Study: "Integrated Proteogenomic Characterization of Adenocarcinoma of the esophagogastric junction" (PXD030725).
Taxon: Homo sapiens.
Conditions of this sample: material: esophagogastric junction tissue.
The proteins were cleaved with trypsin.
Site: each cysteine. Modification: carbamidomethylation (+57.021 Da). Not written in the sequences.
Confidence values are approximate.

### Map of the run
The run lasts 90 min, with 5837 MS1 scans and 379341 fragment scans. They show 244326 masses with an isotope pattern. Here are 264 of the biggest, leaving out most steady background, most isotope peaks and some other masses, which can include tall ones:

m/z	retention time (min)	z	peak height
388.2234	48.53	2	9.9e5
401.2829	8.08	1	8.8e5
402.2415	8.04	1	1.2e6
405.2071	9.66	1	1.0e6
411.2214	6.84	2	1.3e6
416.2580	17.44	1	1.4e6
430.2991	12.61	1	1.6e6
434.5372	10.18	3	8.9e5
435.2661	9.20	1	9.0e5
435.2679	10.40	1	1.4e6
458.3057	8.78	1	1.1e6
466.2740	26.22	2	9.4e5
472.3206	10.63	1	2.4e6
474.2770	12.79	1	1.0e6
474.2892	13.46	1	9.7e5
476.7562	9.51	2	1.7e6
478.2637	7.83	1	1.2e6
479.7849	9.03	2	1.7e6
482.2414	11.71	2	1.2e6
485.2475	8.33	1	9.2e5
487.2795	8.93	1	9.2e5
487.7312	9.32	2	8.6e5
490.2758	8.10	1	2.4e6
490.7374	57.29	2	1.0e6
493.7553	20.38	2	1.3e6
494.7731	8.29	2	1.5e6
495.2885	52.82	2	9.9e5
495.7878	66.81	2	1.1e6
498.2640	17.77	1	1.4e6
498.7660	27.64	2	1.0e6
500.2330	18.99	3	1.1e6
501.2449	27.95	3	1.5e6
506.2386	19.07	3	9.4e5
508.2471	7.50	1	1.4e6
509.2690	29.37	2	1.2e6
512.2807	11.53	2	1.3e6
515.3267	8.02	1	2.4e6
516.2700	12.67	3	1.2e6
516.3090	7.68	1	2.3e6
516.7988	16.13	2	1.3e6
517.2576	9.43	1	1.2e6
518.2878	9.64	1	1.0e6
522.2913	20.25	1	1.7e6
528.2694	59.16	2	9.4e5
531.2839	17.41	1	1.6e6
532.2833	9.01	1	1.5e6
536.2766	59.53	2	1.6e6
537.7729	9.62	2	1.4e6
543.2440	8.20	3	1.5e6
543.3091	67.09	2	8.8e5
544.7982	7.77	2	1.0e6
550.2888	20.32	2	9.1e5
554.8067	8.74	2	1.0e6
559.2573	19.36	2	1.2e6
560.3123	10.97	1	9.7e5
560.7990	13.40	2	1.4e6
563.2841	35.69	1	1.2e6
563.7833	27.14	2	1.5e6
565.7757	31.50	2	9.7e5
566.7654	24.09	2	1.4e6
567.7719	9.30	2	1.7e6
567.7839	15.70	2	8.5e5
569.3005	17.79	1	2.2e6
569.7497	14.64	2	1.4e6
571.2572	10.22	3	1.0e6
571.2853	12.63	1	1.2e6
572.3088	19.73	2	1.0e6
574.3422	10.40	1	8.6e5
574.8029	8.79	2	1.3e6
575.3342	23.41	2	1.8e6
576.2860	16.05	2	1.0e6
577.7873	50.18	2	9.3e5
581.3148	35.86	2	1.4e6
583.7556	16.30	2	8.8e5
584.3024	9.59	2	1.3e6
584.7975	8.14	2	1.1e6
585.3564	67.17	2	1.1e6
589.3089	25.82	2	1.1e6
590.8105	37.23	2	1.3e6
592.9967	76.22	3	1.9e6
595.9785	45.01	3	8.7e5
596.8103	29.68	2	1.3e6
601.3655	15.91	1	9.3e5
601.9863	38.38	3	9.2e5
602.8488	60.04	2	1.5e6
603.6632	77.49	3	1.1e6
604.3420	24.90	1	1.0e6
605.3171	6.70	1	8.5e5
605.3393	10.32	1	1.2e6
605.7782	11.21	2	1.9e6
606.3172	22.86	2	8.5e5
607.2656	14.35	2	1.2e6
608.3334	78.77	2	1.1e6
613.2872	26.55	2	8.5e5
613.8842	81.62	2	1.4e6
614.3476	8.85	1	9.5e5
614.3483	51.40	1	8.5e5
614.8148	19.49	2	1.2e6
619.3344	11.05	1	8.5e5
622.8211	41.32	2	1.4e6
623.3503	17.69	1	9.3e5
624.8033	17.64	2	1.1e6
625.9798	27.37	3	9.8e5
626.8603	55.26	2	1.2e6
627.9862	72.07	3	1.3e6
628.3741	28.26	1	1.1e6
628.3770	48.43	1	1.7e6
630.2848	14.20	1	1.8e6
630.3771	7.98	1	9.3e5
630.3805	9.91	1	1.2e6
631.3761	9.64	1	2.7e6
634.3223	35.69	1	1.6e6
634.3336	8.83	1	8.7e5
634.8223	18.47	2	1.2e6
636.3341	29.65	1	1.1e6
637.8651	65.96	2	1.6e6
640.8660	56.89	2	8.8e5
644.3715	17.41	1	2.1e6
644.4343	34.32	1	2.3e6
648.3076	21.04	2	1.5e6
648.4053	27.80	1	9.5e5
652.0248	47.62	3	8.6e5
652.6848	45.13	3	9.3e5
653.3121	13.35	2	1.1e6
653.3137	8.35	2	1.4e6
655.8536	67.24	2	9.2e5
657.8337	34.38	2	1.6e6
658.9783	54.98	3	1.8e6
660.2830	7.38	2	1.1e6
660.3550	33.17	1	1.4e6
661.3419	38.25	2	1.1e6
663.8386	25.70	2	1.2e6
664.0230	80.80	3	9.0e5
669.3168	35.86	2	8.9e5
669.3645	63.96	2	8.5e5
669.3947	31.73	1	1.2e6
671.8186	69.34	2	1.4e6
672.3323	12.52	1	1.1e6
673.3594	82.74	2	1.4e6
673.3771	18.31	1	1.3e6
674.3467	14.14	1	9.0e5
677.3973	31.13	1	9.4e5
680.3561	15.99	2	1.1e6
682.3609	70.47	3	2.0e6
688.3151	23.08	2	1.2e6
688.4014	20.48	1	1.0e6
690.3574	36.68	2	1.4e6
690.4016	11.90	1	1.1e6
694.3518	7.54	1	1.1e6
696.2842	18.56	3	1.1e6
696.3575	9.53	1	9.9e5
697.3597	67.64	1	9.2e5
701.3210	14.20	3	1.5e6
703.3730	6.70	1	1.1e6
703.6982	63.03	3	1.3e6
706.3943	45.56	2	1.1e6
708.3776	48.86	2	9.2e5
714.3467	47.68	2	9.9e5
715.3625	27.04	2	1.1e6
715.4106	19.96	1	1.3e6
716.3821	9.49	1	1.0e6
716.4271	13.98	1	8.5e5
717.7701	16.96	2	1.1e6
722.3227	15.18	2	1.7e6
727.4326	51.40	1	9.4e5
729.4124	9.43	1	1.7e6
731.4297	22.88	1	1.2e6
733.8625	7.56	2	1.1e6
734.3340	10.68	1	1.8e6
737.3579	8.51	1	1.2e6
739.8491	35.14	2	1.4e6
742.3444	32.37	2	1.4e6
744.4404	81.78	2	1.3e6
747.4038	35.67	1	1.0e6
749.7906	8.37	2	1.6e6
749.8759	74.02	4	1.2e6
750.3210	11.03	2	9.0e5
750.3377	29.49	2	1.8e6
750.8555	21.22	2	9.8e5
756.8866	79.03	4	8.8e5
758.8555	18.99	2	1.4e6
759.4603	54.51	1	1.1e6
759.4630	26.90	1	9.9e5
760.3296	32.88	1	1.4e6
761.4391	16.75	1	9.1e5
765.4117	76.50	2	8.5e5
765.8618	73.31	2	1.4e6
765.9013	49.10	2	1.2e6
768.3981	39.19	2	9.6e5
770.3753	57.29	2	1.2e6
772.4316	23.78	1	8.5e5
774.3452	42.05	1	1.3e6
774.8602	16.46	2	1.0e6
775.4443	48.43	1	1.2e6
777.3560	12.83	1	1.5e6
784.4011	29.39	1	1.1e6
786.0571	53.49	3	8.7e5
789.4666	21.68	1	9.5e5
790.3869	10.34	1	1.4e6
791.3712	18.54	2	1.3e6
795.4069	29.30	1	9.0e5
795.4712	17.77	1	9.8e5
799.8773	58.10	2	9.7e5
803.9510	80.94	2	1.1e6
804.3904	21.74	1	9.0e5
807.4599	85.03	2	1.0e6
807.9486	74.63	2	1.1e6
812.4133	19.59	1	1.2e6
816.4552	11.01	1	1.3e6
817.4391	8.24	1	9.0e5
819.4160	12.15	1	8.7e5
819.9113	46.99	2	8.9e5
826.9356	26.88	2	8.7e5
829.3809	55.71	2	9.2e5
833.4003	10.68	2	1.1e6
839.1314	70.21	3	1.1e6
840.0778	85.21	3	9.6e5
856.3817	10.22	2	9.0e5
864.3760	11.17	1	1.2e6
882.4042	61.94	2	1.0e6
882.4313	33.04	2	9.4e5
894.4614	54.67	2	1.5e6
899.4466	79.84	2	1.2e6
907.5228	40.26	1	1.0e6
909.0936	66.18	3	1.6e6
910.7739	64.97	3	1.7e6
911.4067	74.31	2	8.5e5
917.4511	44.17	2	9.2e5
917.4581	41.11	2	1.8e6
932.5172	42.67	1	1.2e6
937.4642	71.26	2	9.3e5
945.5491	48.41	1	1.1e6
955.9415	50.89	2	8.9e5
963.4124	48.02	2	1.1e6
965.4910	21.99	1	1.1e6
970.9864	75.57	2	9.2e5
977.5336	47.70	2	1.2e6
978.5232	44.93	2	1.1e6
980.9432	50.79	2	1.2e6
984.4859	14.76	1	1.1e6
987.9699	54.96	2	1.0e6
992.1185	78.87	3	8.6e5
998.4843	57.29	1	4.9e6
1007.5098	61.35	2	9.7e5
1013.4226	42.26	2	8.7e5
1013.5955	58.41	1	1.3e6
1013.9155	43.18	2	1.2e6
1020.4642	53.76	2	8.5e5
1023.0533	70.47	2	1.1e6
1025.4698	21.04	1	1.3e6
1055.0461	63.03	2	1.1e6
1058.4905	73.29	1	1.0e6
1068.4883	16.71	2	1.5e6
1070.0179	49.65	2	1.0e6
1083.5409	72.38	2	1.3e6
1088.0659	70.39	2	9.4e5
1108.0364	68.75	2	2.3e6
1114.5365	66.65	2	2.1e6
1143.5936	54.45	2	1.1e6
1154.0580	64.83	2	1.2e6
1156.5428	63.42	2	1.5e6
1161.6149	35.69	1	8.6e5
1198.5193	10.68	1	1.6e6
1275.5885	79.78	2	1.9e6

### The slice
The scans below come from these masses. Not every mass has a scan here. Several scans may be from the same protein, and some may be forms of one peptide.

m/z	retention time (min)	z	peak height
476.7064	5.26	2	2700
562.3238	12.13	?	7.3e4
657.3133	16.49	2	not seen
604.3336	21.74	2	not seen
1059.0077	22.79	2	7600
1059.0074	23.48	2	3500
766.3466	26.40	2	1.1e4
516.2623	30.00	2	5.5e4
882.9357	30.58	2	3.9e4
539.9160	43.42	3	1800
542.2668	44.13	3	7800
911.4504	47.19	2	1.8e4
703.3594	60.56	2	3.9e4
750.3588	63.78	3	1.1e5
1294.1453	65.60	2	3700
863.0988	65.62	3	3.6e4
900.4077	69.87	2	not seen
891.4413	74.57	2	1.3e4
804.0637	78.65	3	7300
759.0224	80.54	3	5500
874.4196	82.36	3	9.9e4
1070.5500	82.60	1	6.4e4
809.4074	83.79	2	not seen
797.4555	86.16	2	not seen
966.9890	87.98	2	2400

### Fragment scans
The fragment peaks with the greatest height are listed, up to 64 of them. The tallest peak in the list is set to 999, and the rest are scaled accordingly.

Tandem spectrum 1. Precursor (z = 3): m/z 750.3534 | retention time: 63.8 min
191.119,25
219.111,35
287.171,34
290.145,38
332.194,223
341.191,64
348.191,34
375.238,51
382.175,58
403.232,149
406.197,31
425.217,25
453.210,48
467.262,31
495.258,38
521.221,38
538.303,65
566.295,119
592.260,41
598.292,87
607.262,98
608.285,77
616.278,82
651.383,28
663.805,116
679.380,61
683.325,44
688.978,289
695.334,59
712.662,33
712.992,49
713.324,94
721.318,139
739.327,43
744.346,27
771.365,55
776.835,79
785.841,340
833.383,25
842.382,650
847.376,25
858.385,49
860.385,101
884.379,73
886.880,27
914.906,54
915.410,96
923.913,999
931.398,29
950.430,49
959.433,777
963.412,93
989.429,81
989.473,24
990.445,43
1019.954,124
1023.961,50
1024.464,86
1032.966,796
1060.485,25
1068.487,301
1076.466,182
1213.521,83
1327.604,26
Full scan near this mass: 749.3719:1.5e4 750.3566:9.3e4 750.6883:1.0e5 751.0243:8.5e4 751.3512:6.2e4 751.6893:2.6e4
Top hit: LAFAYLEDLHSEFDEQHGK (secure)
Protein: Vesicle-trafficking protein SEC22b (SEC22B, O75396)
Ion assignments:
| m/z | ion |
|---|---|
| 191.119 | AF-28 internal |
| 219.111 | AF internal |
| 332.194 | b3 |
| 341.191 | y3 |
| 348.191 | AYL internal |
| 375.238 | a4 |
| 382.175 | FAY internal |
| 403.232 | b4 |
| 406.197 | YLE internal |
| 453.210 | AFAY internal |
| 495.258 | FAYL internal |
| 521.221 | YLED internal |
| 538.303 | a5 |
| 566.295 | b5 |
| 598.292 | y5 |
| 607.262 | y10^2 |
| 651.383 | a6 |
| 663.805 | y11^2 |
| 679.380 | b6 |
| 688.978 | y17^3 |
| 695.334 | b12^2 |
| 712.662 | y18^3 |
| 712.992 | y18^3 13C |
| 713.324 | y6 |
| 721.318 | y12^2 |
| 744.346 | precursor-18^3 |
| 776.835 | y13-18^2 |
| 785.841 | y13^2 |
| 833.383 | y14-18^2 |
| 842.382 | y14^2 |
| 860.385 | y7 |
| 914.906 | y15-18^2 |
| 915.410 | y15-18^2 13C |
| 923.913 | y15^2 |
| 950.430 | y16-18^2 |
| 959.433 | y16^2 |
| 989.429 | y8 |
| 1023.961 | y17-18^2 |
| 1024.464 | y17-18^2 13C |
| 1032.966 | y17^2 |
| 1068.487 | y18^2 |
| 1076.466 | y9 |
| 1213.521 | y10 |

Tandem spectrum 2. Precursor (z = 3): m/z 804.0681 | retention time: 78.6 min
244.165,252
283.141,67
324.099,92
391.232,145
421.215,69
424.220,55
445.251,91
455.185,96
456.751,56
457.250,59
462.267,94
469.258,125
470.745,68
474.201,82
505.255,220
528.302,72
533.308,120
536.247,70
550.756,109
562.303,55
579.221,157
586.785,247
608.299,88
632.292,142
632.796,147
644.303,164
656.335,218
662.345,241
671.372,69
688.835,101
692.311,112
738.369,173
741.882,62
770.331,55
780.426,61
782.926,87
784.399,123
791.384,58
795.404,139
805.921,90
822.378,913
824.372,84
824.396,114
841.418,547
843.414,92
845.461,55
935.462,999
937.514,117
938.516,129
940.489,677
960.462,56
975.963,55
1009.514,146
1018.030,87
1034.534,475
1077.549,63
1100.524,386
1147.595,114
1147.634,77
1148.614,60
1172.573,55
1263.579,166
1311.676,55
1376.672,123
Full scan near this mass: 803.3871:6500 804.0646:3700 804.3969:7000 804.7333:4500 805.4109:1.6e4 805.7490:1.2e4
Top hit: HYIIEQGVCYLVLCEAAFPK (secure)
Protein: Vesicle-trafficking protein SEC22b (SEC22B, O75396)
Ion assignments:
| m/z | ion |
|---|---|
| 244.165 | y2 |
| 324.099 | CY internal |
| 391.232 | y3 |
| 421.215 | b7^2 |
| 445.251 | y4-17 |
| 462.267 | y4 |
| 470.745 | b8^2 |
| 474.201 | LCEA internal |
| 533.308 | y5 |
| 550.756 | b9^2 |
| 632.292 | b10^2 |
| 632.796 | b10^2 13C |
| 656.335 | b5 |
| 662.345 | y6 |
| 688.835 | b11^2 |
| 738.369 | b12^2 |
| 784.399 | b6 |
| 822.378 | y7 |
| 824.396 | b7-17 |
| 841.418 | b7 |
| 935.462 | y8 |
| 940.489 | b8 |
| 1034.534 | y9 |
| 1100.524 | b9 |
| 1147.634 | y10 |
| 1263.579 | b10 |
| 1376.672 | b11 |

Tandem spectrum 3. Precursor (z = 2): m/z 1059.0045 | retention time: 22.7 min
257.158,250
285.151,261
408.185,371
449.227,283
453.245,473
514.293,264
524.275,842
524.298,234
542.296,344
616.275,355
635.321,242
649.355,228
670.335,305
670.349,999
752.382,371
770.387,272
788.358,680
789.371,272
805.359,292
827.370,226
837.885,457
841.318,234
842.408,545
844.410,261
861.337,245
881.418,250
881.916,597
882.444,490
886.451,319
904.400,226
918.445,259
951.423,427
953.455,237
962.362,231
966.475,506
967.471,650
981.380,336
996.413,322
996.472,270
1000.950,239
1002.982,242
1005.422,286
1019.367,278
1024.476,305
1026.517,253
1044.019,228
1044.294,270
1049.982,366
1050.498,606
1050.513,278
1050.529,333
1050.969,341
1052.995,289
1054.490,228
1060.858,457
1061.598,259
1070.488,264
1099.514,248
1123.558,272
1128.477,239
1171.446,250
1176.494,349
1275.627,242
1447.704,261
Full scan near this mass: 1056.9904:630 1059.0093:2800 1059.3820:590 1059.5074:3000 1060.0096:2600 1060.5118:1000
Top hit: NAVASVQN(deam)GPGGGPSSSSIGSASK (uncertain)
Protein: THO complex subunit 2 (THOC2, Q8NI27), if the peptide is right
Ion assignments:
| m/z | ion |
|---|---|
| 257.158 | a3 |
| 285.151 | b3 |
| 449.227 | y5 |
| 524.275 | b6-18 |
| 542.296 | b6 |
| 649.355 | y7 |
| 670.349 | b7 |
| 788.358 | y18^2 |
| 837.885 | y19^2 |
| 842.408 | b9 |
| 881.418 | y20^2 |
| 966.475 | y22^2 |
| 996.472 | b11 |
| 1050.498 | precursor-17^2 |
| 1275.627 | y15 |

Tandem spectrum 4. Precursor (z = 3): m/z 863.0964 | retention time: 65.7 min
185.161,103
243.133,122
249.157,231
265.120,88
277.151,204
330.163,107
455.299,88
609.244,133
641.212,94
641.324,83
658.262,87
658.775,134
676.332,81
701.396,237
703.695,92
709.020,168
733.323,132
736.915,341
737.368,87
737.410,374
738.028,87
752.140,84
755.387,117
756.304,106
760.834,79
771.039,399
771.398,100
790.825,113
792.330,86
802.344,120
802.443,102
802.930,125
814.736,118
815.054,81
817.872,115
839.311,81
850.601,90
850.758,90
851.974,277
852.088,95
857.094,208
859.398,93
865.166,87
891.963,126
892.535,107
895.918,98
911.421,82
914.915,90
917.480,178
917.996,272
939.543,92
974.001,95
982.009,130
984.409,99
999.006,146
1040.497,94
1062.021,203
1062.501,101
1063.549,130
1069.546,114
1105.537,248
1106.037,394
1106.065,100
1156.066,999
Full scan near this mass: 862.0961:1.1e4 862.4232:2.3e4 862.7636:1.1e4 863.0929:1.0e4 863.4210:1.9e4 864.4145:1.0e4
Top hit: YITSCEMVMAPVHEAVVSLHVSK (probable)
Protein: THO complex subunit 2 (THOC2, Q8NI27)
Ion assignments:
| m/z | ion |
|---|---|
| 249.157 | a2 |
| 277.151 | b2 |
| 701.396 | y13^2 |
| 736.915 | y14^2 |
| 737.410 | y14^2 13C |
| 771.039 | y21^3 |
| 802.443 | y15^2 |
| 851.974 | y16^2 |
| 857.094 | precursor-18^3 |
| 917.480 | y17^2 |
| 939.543 | y9 |
| 982.009 | y18^2 |
| 984.409 | b8 |
| 1062.021 | y19^2 |
| 1105.537 | y20^2 |
| 1106.037 | y20^2 13C |
| 1156.066 | y21^2 |

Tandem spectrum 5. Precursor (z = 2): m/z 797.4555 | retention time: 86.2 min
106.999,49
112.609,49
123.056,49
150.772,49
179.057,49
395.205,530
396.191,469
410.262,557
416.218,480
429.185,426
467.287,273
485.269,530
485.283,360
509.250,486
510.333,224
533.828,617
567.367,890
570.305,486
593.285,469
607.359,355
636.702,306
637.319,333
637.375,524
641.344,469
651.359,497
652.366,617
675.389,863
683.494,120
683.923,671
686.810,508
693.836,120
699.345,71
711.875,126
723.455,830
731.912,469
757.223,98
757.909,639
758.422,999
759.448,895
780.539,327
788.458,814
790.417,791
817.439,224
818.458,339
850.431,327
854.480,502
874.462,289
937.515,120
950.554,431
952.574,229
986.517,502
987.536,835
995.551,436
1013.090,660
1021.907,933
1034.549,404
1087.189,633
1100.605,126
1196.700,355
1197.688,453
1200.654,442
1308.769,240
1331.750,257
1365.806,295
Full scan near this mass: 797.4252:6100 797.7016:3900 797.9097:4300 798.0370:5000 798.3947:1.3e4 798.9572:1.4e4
Top hit: EVGLLEVMVNLLHK (probable)
Protein: WD repeat and FYVE domain-containing protein 3 (WDFY3, Q8IZQ1)
Ion assignments:
| m/z | ion |
|---|---|
| 510.333 | y4 |
| 607.359 | y5-17 |
| 641.344 | b6 |
| 723.455 | y6 |
| 788.458 | precursor-18^2 |
| 854.480 | y7 |
| 1308.769 | y11 |
| 1365.806 | y12 |

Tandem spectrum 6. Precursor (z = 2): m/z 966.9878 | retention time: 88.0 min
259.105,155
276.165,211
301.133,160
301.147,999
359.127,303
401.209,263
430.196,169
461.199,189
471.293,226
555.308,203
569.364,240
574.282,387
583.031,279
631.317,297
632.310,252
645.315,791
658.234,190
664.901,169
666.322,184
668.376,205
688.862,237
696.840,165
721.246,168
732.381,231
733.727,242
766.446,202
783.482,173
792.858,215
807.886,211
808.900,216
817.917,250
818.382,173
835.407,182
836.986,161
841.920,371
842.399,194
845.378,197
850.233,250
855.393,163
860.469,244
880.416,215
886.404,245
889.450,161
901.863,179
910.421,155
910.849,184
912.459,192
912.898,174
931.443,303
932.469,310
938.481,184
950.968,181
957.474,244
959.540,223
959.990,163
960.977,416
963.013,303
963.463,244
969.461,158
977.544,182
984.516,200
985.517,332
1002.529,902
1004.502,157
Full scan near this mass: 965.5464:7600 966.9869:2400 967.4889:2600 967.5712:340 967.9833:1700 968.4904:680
Top hit: APFSELPFLPLYQEPGQ (probable)
Protein: Nuclear receptor-interacting protein 2 (NRIP2, Q9BQI9)
Ion assignments:
| m/z | ion |
|---|---|
| 301.147 | y3 |
| 430.196 | y4 |
| 461.199 | PFSE internal |
| 471.293 | LPFL internal |
| 574.282 | PFSEL internal |
| 645.315 | b6 |
| 889.450 | b8 |
| 931.443 | y8 |
| 984.516 | b9-18 |
| 1002.529 | b9 |

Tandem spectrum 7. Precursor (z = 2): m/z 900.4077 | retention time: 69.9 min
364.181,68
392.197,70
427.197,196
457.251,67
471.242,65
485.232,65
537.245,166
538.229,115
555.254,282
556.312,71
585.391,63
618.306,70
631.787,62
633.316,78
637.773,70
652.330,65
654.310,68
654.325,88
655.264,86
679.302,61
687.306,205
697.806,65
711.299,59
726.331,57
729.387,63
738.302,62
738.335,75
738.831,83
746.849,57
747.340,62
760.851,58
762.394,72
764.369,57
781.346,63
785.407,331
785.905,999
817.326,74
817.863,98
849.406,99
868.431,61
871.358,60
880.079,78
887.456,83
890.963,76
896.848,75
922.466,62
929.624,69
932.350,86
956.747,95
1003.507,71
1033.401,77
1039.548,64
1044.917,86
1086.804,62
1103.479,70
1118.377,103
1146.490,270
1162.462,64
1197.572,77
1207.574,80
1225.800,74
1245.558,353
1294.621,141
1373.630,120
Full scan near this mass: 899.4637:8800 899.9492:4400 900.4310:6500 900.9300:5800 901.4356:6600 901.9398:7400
Top hit: LYDQCHDTLVQFGGF (secure)
Protein: THO complex subunit 2 (THOC2, Q8NI27)
Ion assignments:
| m/z | ion |
|---|---|
| 364.181 | a3 |
| 427.197 | y4 |
| 538.229 | y5-17 |
| 555.254 | y5 |
| 631.787 | y11-18^2 |
| 654.325 | y6 |
| 687.306 | b11^2 |
| 760.851 | b12^2 |
| 817.326 | b6 |
| 817.863 | b14^2 |
| 932.350 | b7 |
| 1033.401 | b8 |
| 1146.490 | b9 |
| 1245.558 | b10 |
| 1373.630 | b11 |

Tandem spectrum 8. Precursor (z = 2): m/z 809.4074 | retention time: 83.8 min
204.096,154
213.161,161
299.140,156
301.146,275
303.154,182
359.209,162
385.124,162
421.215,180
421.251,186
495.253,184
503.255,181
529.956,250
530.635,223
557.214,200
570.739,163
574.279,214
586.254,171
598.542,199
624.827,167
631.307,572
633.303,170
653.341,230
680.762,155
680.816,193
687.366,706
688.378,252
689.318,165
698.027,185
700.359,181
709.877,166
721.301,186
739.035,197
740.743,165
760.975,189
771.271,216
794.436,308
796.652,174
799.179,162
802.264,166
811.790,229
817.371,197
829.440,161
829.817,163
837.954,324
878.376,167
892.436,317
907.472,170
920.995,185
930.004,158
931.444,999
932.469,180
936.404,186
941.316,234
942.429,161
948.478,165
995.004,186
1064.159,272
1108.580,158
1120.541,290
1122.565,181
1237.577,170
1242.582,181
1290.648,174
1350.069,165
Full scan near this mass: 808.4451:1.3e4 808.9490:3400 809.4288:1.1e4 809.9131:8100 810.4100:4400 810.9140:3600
Against scan 6, the neutral mass is about 315.16 Da lighter. Recurring here: scan 6's y3 and y8. Shifted by that mass: scan 6's b8 to 574.279 (b5 here), b9 to 687.366 (b6 here).
Top hit: SELPFLPLYQEPGQ (uncertain)
Protein: Nuclear receptor-interacting protein 2 (NRIP2, Q9BQI9), if the peptide is right
Ion assignments:
| m/z | ion |
|---|---|
| 204.096 | y2 |
| 301.146 | y3 |
| 574.279 | b5 |
| 687.366 | b6 |
| 721.301 | y6 |
| 817.371 | y7-17 |
| 931.444 | y8 |

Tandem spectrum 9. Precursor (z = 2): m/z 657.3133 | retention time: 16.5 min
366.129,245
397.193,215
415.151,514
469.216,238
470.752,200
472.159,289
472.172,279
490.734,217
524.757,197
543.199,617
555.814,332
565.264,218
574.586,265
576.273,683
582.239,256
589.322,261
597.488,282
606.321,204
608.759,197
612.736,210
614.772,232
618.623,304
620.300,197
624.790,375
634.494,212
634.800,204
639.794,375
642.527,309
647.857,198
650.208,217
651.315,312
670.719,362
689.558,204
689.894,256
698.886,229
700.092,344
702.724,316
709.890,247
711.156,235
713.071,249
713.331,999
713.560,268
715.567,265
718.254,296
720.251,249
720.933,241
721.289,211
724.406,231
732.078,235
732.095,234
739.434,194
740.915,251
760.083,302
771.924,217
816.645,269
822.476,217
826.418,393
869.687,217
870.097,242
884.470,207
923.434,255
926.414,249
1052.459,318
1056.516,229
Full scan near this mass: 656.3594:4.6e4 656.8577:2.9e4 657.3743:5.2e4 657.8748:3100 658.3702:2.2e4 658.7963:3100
Top hit: MQDLIHGQESR (probable)
Protein: Nuclear receptor-interacting protein 2 (NRIP2, Q9BQI9)
Ion assignments:
| m/z | ion |
|---|---|
| 576.273 | y5 |
| 713.331 | y6 |
| 826.418 | y7 |
| 923.434 | b8 |

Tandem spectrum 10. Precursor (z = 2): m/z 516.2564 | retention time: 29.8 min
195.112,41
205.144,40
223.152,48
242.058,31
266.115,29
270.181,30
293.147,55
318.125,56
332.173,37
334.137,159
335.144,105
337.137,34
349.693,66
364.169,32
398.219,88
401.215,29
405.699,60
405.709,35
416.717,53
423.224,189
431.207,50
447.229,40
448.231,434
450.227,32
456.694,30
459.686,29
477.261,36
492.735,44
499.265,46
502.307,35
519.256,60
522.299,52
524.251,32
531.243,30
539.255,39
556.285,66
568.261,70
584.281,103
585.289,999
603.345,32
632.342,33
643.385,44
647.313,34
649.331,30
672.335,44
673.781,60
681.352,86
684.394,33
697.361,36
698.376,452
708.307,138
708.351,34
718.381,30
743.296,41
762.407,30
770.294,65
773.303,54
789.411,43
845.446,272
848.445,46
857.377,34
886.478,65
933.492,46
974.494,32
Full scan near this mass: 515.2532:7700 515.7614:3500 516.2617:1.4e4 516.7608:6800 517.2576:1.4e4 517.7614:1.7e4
Top hit: GEFLHLCR (secure)
Protein: THO complex subunit 2 (THOC2, Q8NI27)
Ion assignments:
| m/z | ion |
|---|---|
| 293.147 | y4^2 |
| 318.125 | y2-17 |
| 334.137 | b3 |
| 335.144 | y2 |
| 349.693 | y5^2 |
| 398.219 | FLH internal |
| 423.224 | y6^2 |
| 431.207 | y3-17 |
| 447.229 | b4 |
| 448.231 | y3 |
| 556.285 | a5 |
| 568.261 | y4-17 |
| 584.281 | b5 |
| 585.289 | y4 |
| 681.352 | y5-17 |
| 697.361 | b6 |
| 698.376 | y5 |
| 845.446 | y6 |
| 857.377 | b7 |
| 974.494 | y7 |

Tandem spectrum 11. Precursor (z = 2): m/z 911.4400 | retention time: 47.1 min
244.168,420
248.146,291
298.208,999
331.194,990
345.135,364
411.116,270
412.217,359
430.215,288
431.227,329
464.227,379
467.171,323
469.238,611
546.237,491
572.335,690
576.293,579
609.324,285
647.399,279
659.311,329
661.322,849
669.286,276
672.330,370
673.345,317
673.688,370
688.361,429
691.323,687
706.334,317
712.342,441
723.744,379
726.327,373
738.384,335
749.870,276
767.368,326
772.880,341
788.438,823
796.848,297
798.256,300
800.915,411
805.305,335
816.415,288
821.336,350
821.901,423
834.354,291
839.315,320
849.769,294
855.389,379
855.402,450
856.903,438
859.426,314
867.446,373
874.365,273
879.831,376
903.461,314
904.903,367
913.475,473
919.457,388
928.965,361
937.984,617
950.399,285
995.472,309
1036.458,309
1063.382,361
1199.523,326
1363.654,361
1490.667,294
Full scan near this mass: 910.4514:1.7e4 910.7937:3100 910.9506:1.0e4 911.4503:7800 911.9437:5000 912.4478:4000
Top hit: ILADYDSEEVDLTNPK (outside chance)
Protein: WD repeat and FYVE domain-containing protein 3 (WDFY3, Q8IZQ1), if the peptide is right
Ion assignments:
| m/z | ion |
|---|---|
| 244.168 | y2 |
| 298.208 | b3 |
| 572.335 | y5 |
| 576.293 | b5 |
| 691.323 | b6 |
| 1036.458 | b9 |

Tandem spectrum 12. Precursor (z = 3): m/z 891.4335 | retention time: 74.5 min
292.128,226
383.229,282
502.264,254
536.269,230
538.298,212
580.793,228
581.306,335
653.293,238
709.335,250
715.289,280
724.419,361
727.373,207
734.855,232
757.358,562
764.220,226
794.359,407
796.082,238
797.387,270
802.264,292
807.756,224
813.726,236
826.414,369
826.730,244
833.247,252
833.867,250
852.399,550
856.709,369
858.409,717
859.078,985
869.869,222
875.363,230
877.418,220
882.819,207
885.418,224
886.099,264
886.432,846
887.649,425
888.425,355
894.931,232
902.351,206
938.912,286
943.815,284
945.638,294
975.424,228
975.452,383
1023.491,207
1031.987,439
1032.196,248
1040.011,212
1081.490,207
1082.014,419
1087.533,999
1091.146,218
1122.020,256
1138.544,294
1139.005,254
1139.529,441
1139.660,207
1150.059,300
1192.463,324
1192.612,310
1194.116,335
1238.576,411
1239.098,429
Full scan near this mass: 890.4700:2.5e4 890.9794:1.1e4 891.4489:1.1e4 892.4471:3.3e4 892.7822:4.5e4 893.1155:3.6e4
Top hit: VPSIDVLCNEFHTPHDAAFFLSR (uncertain)
Protein: THO complex subunit 2 (THOC2, Q8NI27), if the peptide is right
Ion assignments:
| m/z | ion |
|---|---|
| 580.793 | y10^2 |
| 724.419 | b7 |
| 858.409 | y22^3 |
| 885.418 | precursor-18^3 |
| 894.931 | y15^2 |
| 1138.544 | y19^2 |
| 1238.576 | y21^2 |

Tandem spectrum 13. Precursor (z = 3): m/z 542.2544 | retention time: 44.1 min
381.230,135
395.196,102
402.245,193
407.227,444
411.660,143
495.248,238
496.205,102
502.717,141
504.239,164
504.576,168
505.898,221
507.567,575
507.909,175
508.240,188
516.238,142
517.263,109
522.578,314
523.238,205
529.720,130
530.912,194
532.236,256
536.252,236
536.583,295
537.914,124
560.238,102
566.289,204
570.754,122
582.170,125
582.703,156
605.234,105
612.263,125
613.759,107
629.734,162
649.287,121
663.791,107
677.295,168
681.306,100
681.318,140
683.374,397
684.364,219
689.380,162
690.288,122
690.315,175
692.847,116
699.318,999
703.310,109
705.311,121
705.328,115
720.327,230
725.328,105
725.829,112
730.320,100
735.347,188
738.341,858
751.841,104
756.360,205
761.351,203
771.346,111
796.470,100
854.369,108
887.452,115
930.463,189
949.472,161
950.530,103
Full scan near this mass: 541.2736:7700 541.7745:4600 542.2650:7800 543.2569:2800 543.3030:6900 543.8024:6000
Top hit: no reliable match

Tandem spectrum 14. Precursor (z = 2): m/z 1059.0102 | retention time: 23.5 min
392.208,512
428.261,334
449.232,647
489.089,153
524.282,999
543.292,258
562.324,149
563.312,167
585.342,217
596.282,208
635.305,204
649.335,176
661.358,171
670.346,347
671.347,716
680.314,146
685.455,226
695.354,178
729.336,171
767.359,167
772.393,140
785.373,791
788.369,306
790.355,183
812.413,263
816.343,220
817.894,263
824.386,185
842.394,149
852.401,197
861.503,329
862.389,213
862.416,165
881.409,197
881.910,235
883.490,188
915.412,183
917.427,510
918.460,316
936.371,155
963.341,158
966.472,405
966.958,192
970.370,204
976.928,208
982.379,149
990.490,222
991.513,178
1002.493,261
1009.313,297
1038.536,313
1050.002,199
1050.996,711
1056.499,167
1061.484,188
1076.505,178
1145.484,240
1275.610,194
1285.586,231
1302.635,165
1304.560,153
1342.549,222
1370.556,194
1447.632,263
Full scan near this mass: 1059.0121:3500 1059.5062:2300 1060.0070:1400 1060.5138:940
Top hit: NAVASVQN(deam)GPGGGPSSSSIGSASK (favoured)
Protein: THO complex subunit 2 (THOC2, Q8NI27), if the peptide is right
Ion assignments:
| m/z | ion |
|---|---|
| 392.208 | y4 |
| 449.232 | y5 |
| 524.282 | b6-18 |
| 670.346 | b7 |
| 767.359 | b8-18 |
| 785.373 | b8 |
| 788.369 | y18^2 |
| 824.386 | b9-18 |
| 842.394 | b9 |
| 881.409 | y20^2 |
| 881.910 | y20^2 13C |
| 966.472 | y22^2 |
| 1050.002 | precursor-18^2 |
| 1275.610 | y15 |

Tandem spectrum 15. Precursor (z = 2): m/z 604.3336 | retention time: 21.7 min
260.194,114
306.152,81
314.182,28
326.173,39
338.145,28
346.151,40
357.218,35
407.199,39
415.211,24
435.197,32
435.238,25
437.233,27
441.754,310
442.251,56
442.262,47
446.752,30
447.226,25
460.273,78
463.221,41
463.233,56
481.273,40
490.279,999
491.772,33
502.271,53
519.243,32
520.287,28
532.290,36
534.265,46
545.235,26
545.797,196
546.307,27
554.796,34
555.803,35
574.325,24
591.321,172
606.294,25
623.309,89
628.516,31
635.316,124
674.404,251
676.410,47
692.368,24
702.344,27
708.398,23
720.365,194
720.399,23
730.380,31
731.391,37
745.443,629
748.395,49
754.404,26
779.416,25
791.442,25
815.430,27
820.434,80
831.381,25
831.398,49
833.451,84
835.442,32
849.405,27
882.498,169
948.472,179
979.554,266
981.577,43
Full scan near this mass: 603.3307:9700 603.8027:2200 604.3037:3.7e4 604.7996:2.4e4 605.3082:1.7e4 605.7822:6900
Top hit: VEPHATIAEIK (secure)
Protein: Very-long-chain enoyl-CoA reductase (TECR, Q9NZ01)
Ion assignments:
| m/z | ion |
|---|---|
| 260.194 | y2 |
| 306.152 | PHA internal |
| 326.173 | b3 |
| 407.199 | PHAT internal |
| 435.197 | EPHA internal |
| 441.754 | y8^2 |
| 442.262 | y4-18 |
| 460.273 | y4 |
| 463.233 | b4 |
| 481.273 | y9-18^2 |
| 490.279 | y9^2 |
| 520.287 | PHATI internal |
| 534.265 | b5 |
| 545.797 | y10-18^2 |
| 554.796 | y10^2 |
| 591.321 | PHATIA internal |
| 635.316 | b6 |
| 674.404 | y6 |
| 720.399 | a7 |
| 730.380 | b7-18 |
| 745.443 | y7 |
| 748.395 | b7 |
| 882.498 | y8 |
| 948.472 | b9 |
| 979.554 | y9 |

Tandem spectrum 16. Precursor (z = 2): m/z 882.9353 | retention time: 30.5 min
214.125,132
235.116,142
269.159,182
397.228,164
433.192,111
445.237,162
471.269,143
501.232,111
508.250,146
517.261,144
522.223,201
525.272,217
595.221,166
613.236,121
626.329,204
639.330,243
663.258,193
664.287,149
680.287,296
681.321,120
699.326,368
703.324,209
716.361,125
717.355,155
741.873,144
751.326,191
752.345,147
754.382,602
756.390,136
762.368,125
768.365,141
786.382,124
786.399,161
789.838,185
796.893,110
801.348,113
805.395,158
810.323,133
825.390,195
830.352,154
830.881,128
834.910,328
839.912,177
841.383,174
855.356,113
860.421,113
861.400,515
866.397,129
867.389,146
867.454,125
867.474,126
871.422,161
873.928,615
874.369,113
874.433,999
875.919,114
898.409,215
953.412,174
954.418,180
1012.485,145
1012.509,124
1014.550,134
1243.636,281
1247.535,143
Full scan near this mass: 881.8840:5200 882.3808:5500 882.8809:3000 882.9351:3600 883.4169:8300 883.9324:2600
Top hit: none found

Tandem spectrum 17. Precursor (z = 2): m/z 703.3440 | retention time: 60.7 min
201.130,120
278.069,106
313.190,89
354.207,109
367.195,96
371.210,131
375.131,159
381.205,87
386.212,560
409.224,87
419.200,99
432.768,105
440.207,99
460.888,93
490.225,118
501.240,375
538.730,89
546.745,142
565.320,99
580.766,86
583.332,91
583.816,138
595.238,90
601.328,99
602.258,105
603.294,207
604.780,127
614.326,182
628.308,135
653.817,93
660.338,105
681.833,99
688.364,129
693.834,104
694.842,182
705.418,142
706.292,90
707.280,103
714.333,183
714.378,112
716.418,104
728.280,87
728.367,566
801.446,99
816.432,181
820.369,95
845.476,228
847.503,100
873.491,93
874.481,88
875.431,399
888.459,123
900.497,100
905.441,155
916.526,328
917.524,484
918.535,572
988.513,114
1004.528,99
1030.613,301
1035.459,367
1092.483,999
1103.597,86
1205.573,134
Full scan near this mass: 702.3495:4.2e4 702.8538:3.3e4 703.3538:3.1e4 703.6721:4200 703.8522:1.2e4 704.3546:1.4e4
Top hit: SLIGCFNLDPNR (secure)
Protein: THO complex subunit 2 (THOC2, Q8NI27)
Ion assignments:
| m/z | ion |
|---|---|
| 386.212 | y3 |
| 490.225 | FNLD internal |
| 501.240 | y4 |
| 546.745 | y9^2 |
| 603.294 | y10^2 |
| 614.326 | y5 |
| 694.842 | precursor-17^2 |
| 728.367 | y6 |
| 875.431 | y7 |
| 905.441 | b8 |
| 1035.459 | y8 |
| 1092.483 | y9 |
| 1205.573 | y10 |

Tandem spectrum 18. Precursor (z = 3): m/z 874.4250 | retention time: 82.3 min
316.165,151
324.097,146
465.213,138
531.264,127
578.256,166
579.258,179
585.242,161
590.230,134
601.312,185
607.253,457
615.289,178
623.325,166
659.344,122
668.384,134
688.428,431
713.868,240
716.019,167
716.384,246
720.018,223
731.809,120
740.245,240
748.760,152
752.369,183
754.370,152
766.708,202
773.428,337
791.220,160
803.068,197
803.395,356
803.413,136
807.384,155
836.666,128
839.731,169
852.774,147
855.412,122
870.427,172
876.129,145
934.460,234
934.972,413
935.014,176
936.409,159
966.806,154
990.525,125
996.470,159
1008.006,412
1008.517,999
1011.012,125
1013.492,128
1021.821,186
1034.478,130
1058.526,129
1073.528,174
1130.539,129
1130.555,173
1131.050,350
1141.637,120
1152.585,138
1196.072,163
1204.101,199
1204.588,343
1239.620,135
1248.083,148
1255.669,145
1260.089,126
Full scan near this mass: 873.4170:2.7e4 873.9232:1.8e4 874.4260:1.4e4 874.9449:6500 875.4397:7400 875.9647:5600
Top hit: DVFNMFCYLGPHLSHDPILFAK (probable)
Protein: THO complex subunit 2 (THOC2, Q8NI27)
Ion assignments:
| m/z | ion |
|---|---|
| 579.258 | a5 |
| 590.230 | b5-17 |
| 607.253 | b5 |
| 688.428 | y6 |
| 716.384 | y13^2 |
| 934.460 | y16^2 |
| 1008.006 | y17^2 |
| 1073.528 | y18^2 |
| 1130.555 | y19^2 |
| 1131.050 | y19^2 13C |
| 1204.101 | y20^2 |

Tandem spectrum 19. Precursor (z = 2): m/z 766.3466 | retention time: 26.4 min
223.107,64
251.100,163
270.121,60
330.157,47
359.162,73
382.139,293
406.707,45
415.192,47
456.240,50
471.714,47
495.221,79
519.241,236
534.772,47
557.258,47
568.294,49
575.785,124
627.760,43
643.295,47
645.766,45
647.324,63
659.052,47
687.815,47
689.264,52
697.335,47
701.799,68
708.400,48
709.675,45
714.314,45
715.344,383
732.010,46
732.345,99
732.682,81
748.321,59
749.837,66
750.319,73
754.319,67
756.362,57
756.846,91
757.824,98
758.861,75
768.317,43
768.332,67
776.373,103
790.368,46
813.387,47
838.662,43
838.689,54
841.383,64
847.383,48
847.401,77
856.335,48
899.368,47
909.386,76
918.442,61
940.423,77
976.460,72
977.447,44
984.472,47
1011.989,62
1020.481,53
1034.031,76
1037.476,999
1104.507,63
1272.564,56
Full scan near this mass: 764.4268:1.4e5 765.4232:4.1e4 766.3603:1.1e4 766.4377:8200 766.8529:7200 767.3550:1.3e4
Top hit: SYMIPENEFHHK (secure)
Protein: THO complex subunit 2 (THOC2, Q8NI27)
Ion assignments:
| m/z | ion |
|---|---|
| 223.107 | a2 |
| 251.100 | b2 |
| 382.139 | b3 |
| 495.221 | b4 |
| 519.241 | y8^2 |
| 568.294 | y4 |
| 575.785 | y9^2 |
| 697.335 | y5 |
| 714.314 | y11-17^2 |
| 757.824 | precursor-17^2 |
| 940.423 | y7 |
| 1037.476 | y8 |

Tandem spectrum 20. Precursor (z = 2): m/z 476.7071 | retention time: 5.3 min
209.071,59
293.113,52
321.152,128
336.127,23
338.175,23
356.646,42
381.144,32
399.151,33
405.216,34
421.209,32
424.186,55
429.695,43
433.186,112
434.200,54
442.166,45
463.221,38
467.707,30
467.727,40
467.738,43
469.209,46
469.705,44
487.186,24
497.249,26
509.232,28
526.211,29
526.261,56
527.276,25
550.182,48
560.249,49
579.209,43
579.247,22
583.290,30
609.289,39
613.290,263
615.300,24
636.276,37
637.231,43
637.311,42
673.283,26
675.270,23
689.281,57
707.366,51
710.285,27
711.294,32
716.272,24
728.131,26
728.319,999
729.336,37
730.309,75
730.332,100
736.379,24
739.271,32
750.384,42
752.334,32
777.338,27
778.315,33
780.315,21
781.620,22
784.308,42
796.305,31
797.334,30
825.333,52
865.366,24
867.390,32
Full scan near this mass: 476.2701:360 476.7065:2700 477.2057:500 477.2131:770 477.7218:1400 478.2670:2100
Top hit: SHDSSTYR (secure)
Protein: THO complex subunit 2 (THOC2, Q8NI27)
Ion assignments:
| m/z | ion |
|---|---|
| 321.152 | y2-17 |
| 424.186 | y7-18^2 |
| 433.186 | y7^2 |
| 467.707 | precursor-18^2 |
| 509.232 | y4-17 |
| 526.261 | y4 |
| 613.290 | y5 |
| 711.294 | y6-17 |
| 728.319 | y6 |
| 778.315 | b7 |
| 865.366 | y7 |

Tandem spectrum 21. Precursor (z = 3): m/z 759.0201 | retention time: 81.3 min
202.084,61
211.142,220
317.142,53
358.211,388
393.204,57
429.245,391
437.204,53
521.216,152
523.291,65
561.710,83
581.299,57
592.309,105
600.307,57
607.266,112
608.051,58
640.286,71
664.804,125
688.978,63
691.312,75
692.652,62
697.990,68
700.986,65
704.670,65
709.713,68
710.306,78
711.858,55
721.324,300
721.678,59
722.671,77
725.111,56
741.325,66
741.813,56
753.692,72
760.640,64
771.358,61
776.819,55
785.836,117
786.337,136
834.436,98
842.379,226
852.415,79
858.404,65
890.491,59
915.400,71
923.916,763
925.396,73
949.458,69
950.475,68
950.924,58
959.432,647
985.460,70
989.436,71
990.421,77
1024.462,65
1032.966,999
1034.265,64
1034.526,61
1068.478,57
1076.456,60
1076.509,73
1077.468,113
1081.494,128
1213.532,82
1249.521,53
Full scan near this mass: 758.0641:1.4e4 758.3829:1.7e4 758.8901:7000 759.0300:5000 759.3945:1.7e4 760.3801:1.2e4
Against scan 1, this peptide measures about 26.00 Da heavier. Shared peaks include that scan's y12^2, y13^2, y14^2, y15^2, y16^2, y17^2, y17^3 and y18^2. Shifted by that mass: that scan's b5 to 592.309.
Top hit: (+26)-LAFAYLEDLHSEFDEQHGK (favoured)
Protein: Vesicle-trafficking protein SEC22b (SEC22B, O75396), if the peptide is right
Ion assignments:
| m/z | ion |
|---|---|
| 211.142 | b2 |
| 358.211 | b3 |
| 429.245 | b4 |
| 592.309 | b5 |
| 600.307 | b10^2 |
| 607.266 | y10^2 |
| 688.978 | y17^3 |
| 721.324 | y12^2 |
| 785.836 | y13^2 |
| 786.337 | y13^2 13C |
| 834.436 | b7 |
| 842.379 | y14^2 |
| 915.400 | y15-17^2 |
| 923.916 | y15^2 |
| 949.458 | b8 |
| 950.924 | y16-17^2 |
| 959.432 | y16^2 |
| 989.436 | y8 |
| 1024.462 | y17-17^2 |
| 1032.966 | y17^2 |
| 1068.478 | y18^2 |
| 1076.456 | y9 |
| 1213.532 | y10 |

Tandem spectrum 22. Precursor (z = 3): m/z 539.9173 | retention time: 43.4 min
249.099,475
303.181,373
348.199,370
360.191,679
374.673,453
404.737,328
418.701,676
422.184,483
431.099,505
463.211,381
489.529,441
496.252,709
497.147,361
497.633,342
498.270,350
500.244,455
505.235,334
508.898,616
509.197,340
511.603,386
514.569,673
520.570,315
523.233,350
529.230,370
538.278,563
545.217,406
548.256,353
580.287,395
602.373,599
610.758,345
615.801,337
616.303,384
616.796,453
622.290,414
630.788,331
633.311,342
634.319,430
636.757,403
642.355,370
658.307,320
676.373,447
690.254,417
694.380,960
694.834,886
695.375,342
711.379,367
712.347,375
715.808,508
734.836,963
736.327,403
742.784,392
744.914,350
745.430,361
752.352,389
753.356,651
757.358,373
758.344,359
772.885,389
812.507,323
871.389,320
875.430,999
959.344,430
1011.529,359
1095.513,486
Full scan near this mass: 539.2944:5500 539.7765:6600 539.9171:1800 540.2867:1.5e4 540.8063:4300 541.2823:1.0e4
Top hit: NN(deam)GTAHFLEHMAFK (probable)
Protein: Mitochondrial-processing peptidase subunit beta (PMPCB, O75439)
Ion assignments:
| m/z | ion |
|---|---|
| 496.252 | y4 |
| 580.287 | y9^2 |
| 615.801 | y10^2 |
| 616.303 | y10^2 13C |
| 633.311 | y5 |
| 694.834 | y12^2 |
| 736.327 | b13^2 |
| 752.352 | y13^2 |
| 875.430 | y7 |

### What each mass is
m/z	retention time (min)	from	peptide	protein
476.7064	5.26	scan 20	SHDSSTYR	THOC2
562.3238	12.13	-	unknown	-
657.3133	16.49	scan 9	MQDLIHGQESR	NRIP2
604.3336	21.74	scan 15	VEPHATIAEIK	TECR
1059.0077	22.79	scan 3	NAVASVQN(deam)GPGGGPSSSSIGSASK (only a guess)	THOC2, if the peptide is right
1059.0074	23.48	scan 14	NAVASVQN(deam)GPGGGPSSSSIGSASK (uncertain)	THOC2, if the peptide is right
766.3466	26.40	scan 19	SYMIPENEFHHK	THOC2
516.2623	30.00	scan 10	GEFLHLCR	THOC2
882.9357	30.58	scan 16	unknown	-
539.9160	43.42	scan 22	NN(deam)GTAHFLEHMAFK	PMPCB
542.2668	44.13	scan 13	unknown	-
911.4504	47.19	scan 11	ILADYDSEEVDLTNPK (only a guess)	WDFY3, if the peptide is right
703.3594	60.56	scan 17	SLIGCFNLDPNR	THOC2
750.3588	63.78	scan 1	LAFAYLEDLHSEFDEQHGK	SEC22B
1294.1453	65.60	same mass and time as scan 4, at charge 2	YITSCEMVMAPVHEAVVSLHVSK	THOC2
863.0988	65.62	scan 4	YITSCEMVMAPVHEAVVSLHVSK	THOC2
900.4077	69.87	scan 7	LYDQCHDTLVQFGGF	THOC2
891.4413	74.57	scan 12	VPSIDVLCNEFHTPHDAAFFLSR (only a guess)	THOC2, if the peptide is right
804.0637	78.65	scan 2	HYIIEQGVCYLVLCEAAFPK	SEC22B
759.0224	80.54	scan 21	(+26)-LAFAYLEDLHSEFDEQHGK (uncertain)	SEC22B, if the peptide is right
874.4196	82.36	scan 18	DVFNMFCYLGPHLSHDPILFAK	THOC2
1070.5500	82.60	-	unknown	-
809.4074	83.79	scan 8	SELPFLPLYQEPGQ (uncertain)	NRIP2, if the peptide is right
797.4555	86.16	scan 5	EVGLLEVMVNLLHK	WDFY3
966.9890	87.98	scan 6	APFSELPFLPLYQEPGQ	NRIP2

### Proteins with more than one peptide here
- Scans 1 and 2: 2 peptides of Vesicle-trafficking protein SEC22b (SEC22B, O75396). These scans cover residues 62-81 and 83-101 of its 215 residues. Scan 21 may belong here too.
- Scans 4, 7, 10, 17, 18, 19 and 20: 7 peptides of THO complex subunit 2 (THOC2, Q8NI27). These scans cover residues 22-29, 36-43, 198-209, 430-451, 769-783, 849-871 and 1178-1189 of its 1593 residues. Scans 3, 12 and 14 may belong here too.
- Scans 6 and 9: 2 peptides of Nuclear receptor-interacting protein 2 (NRIP2, Q9BQI9). These scans cover residues 139-149 and 265-281 of its 281 residues. Scan 8 may belong here too.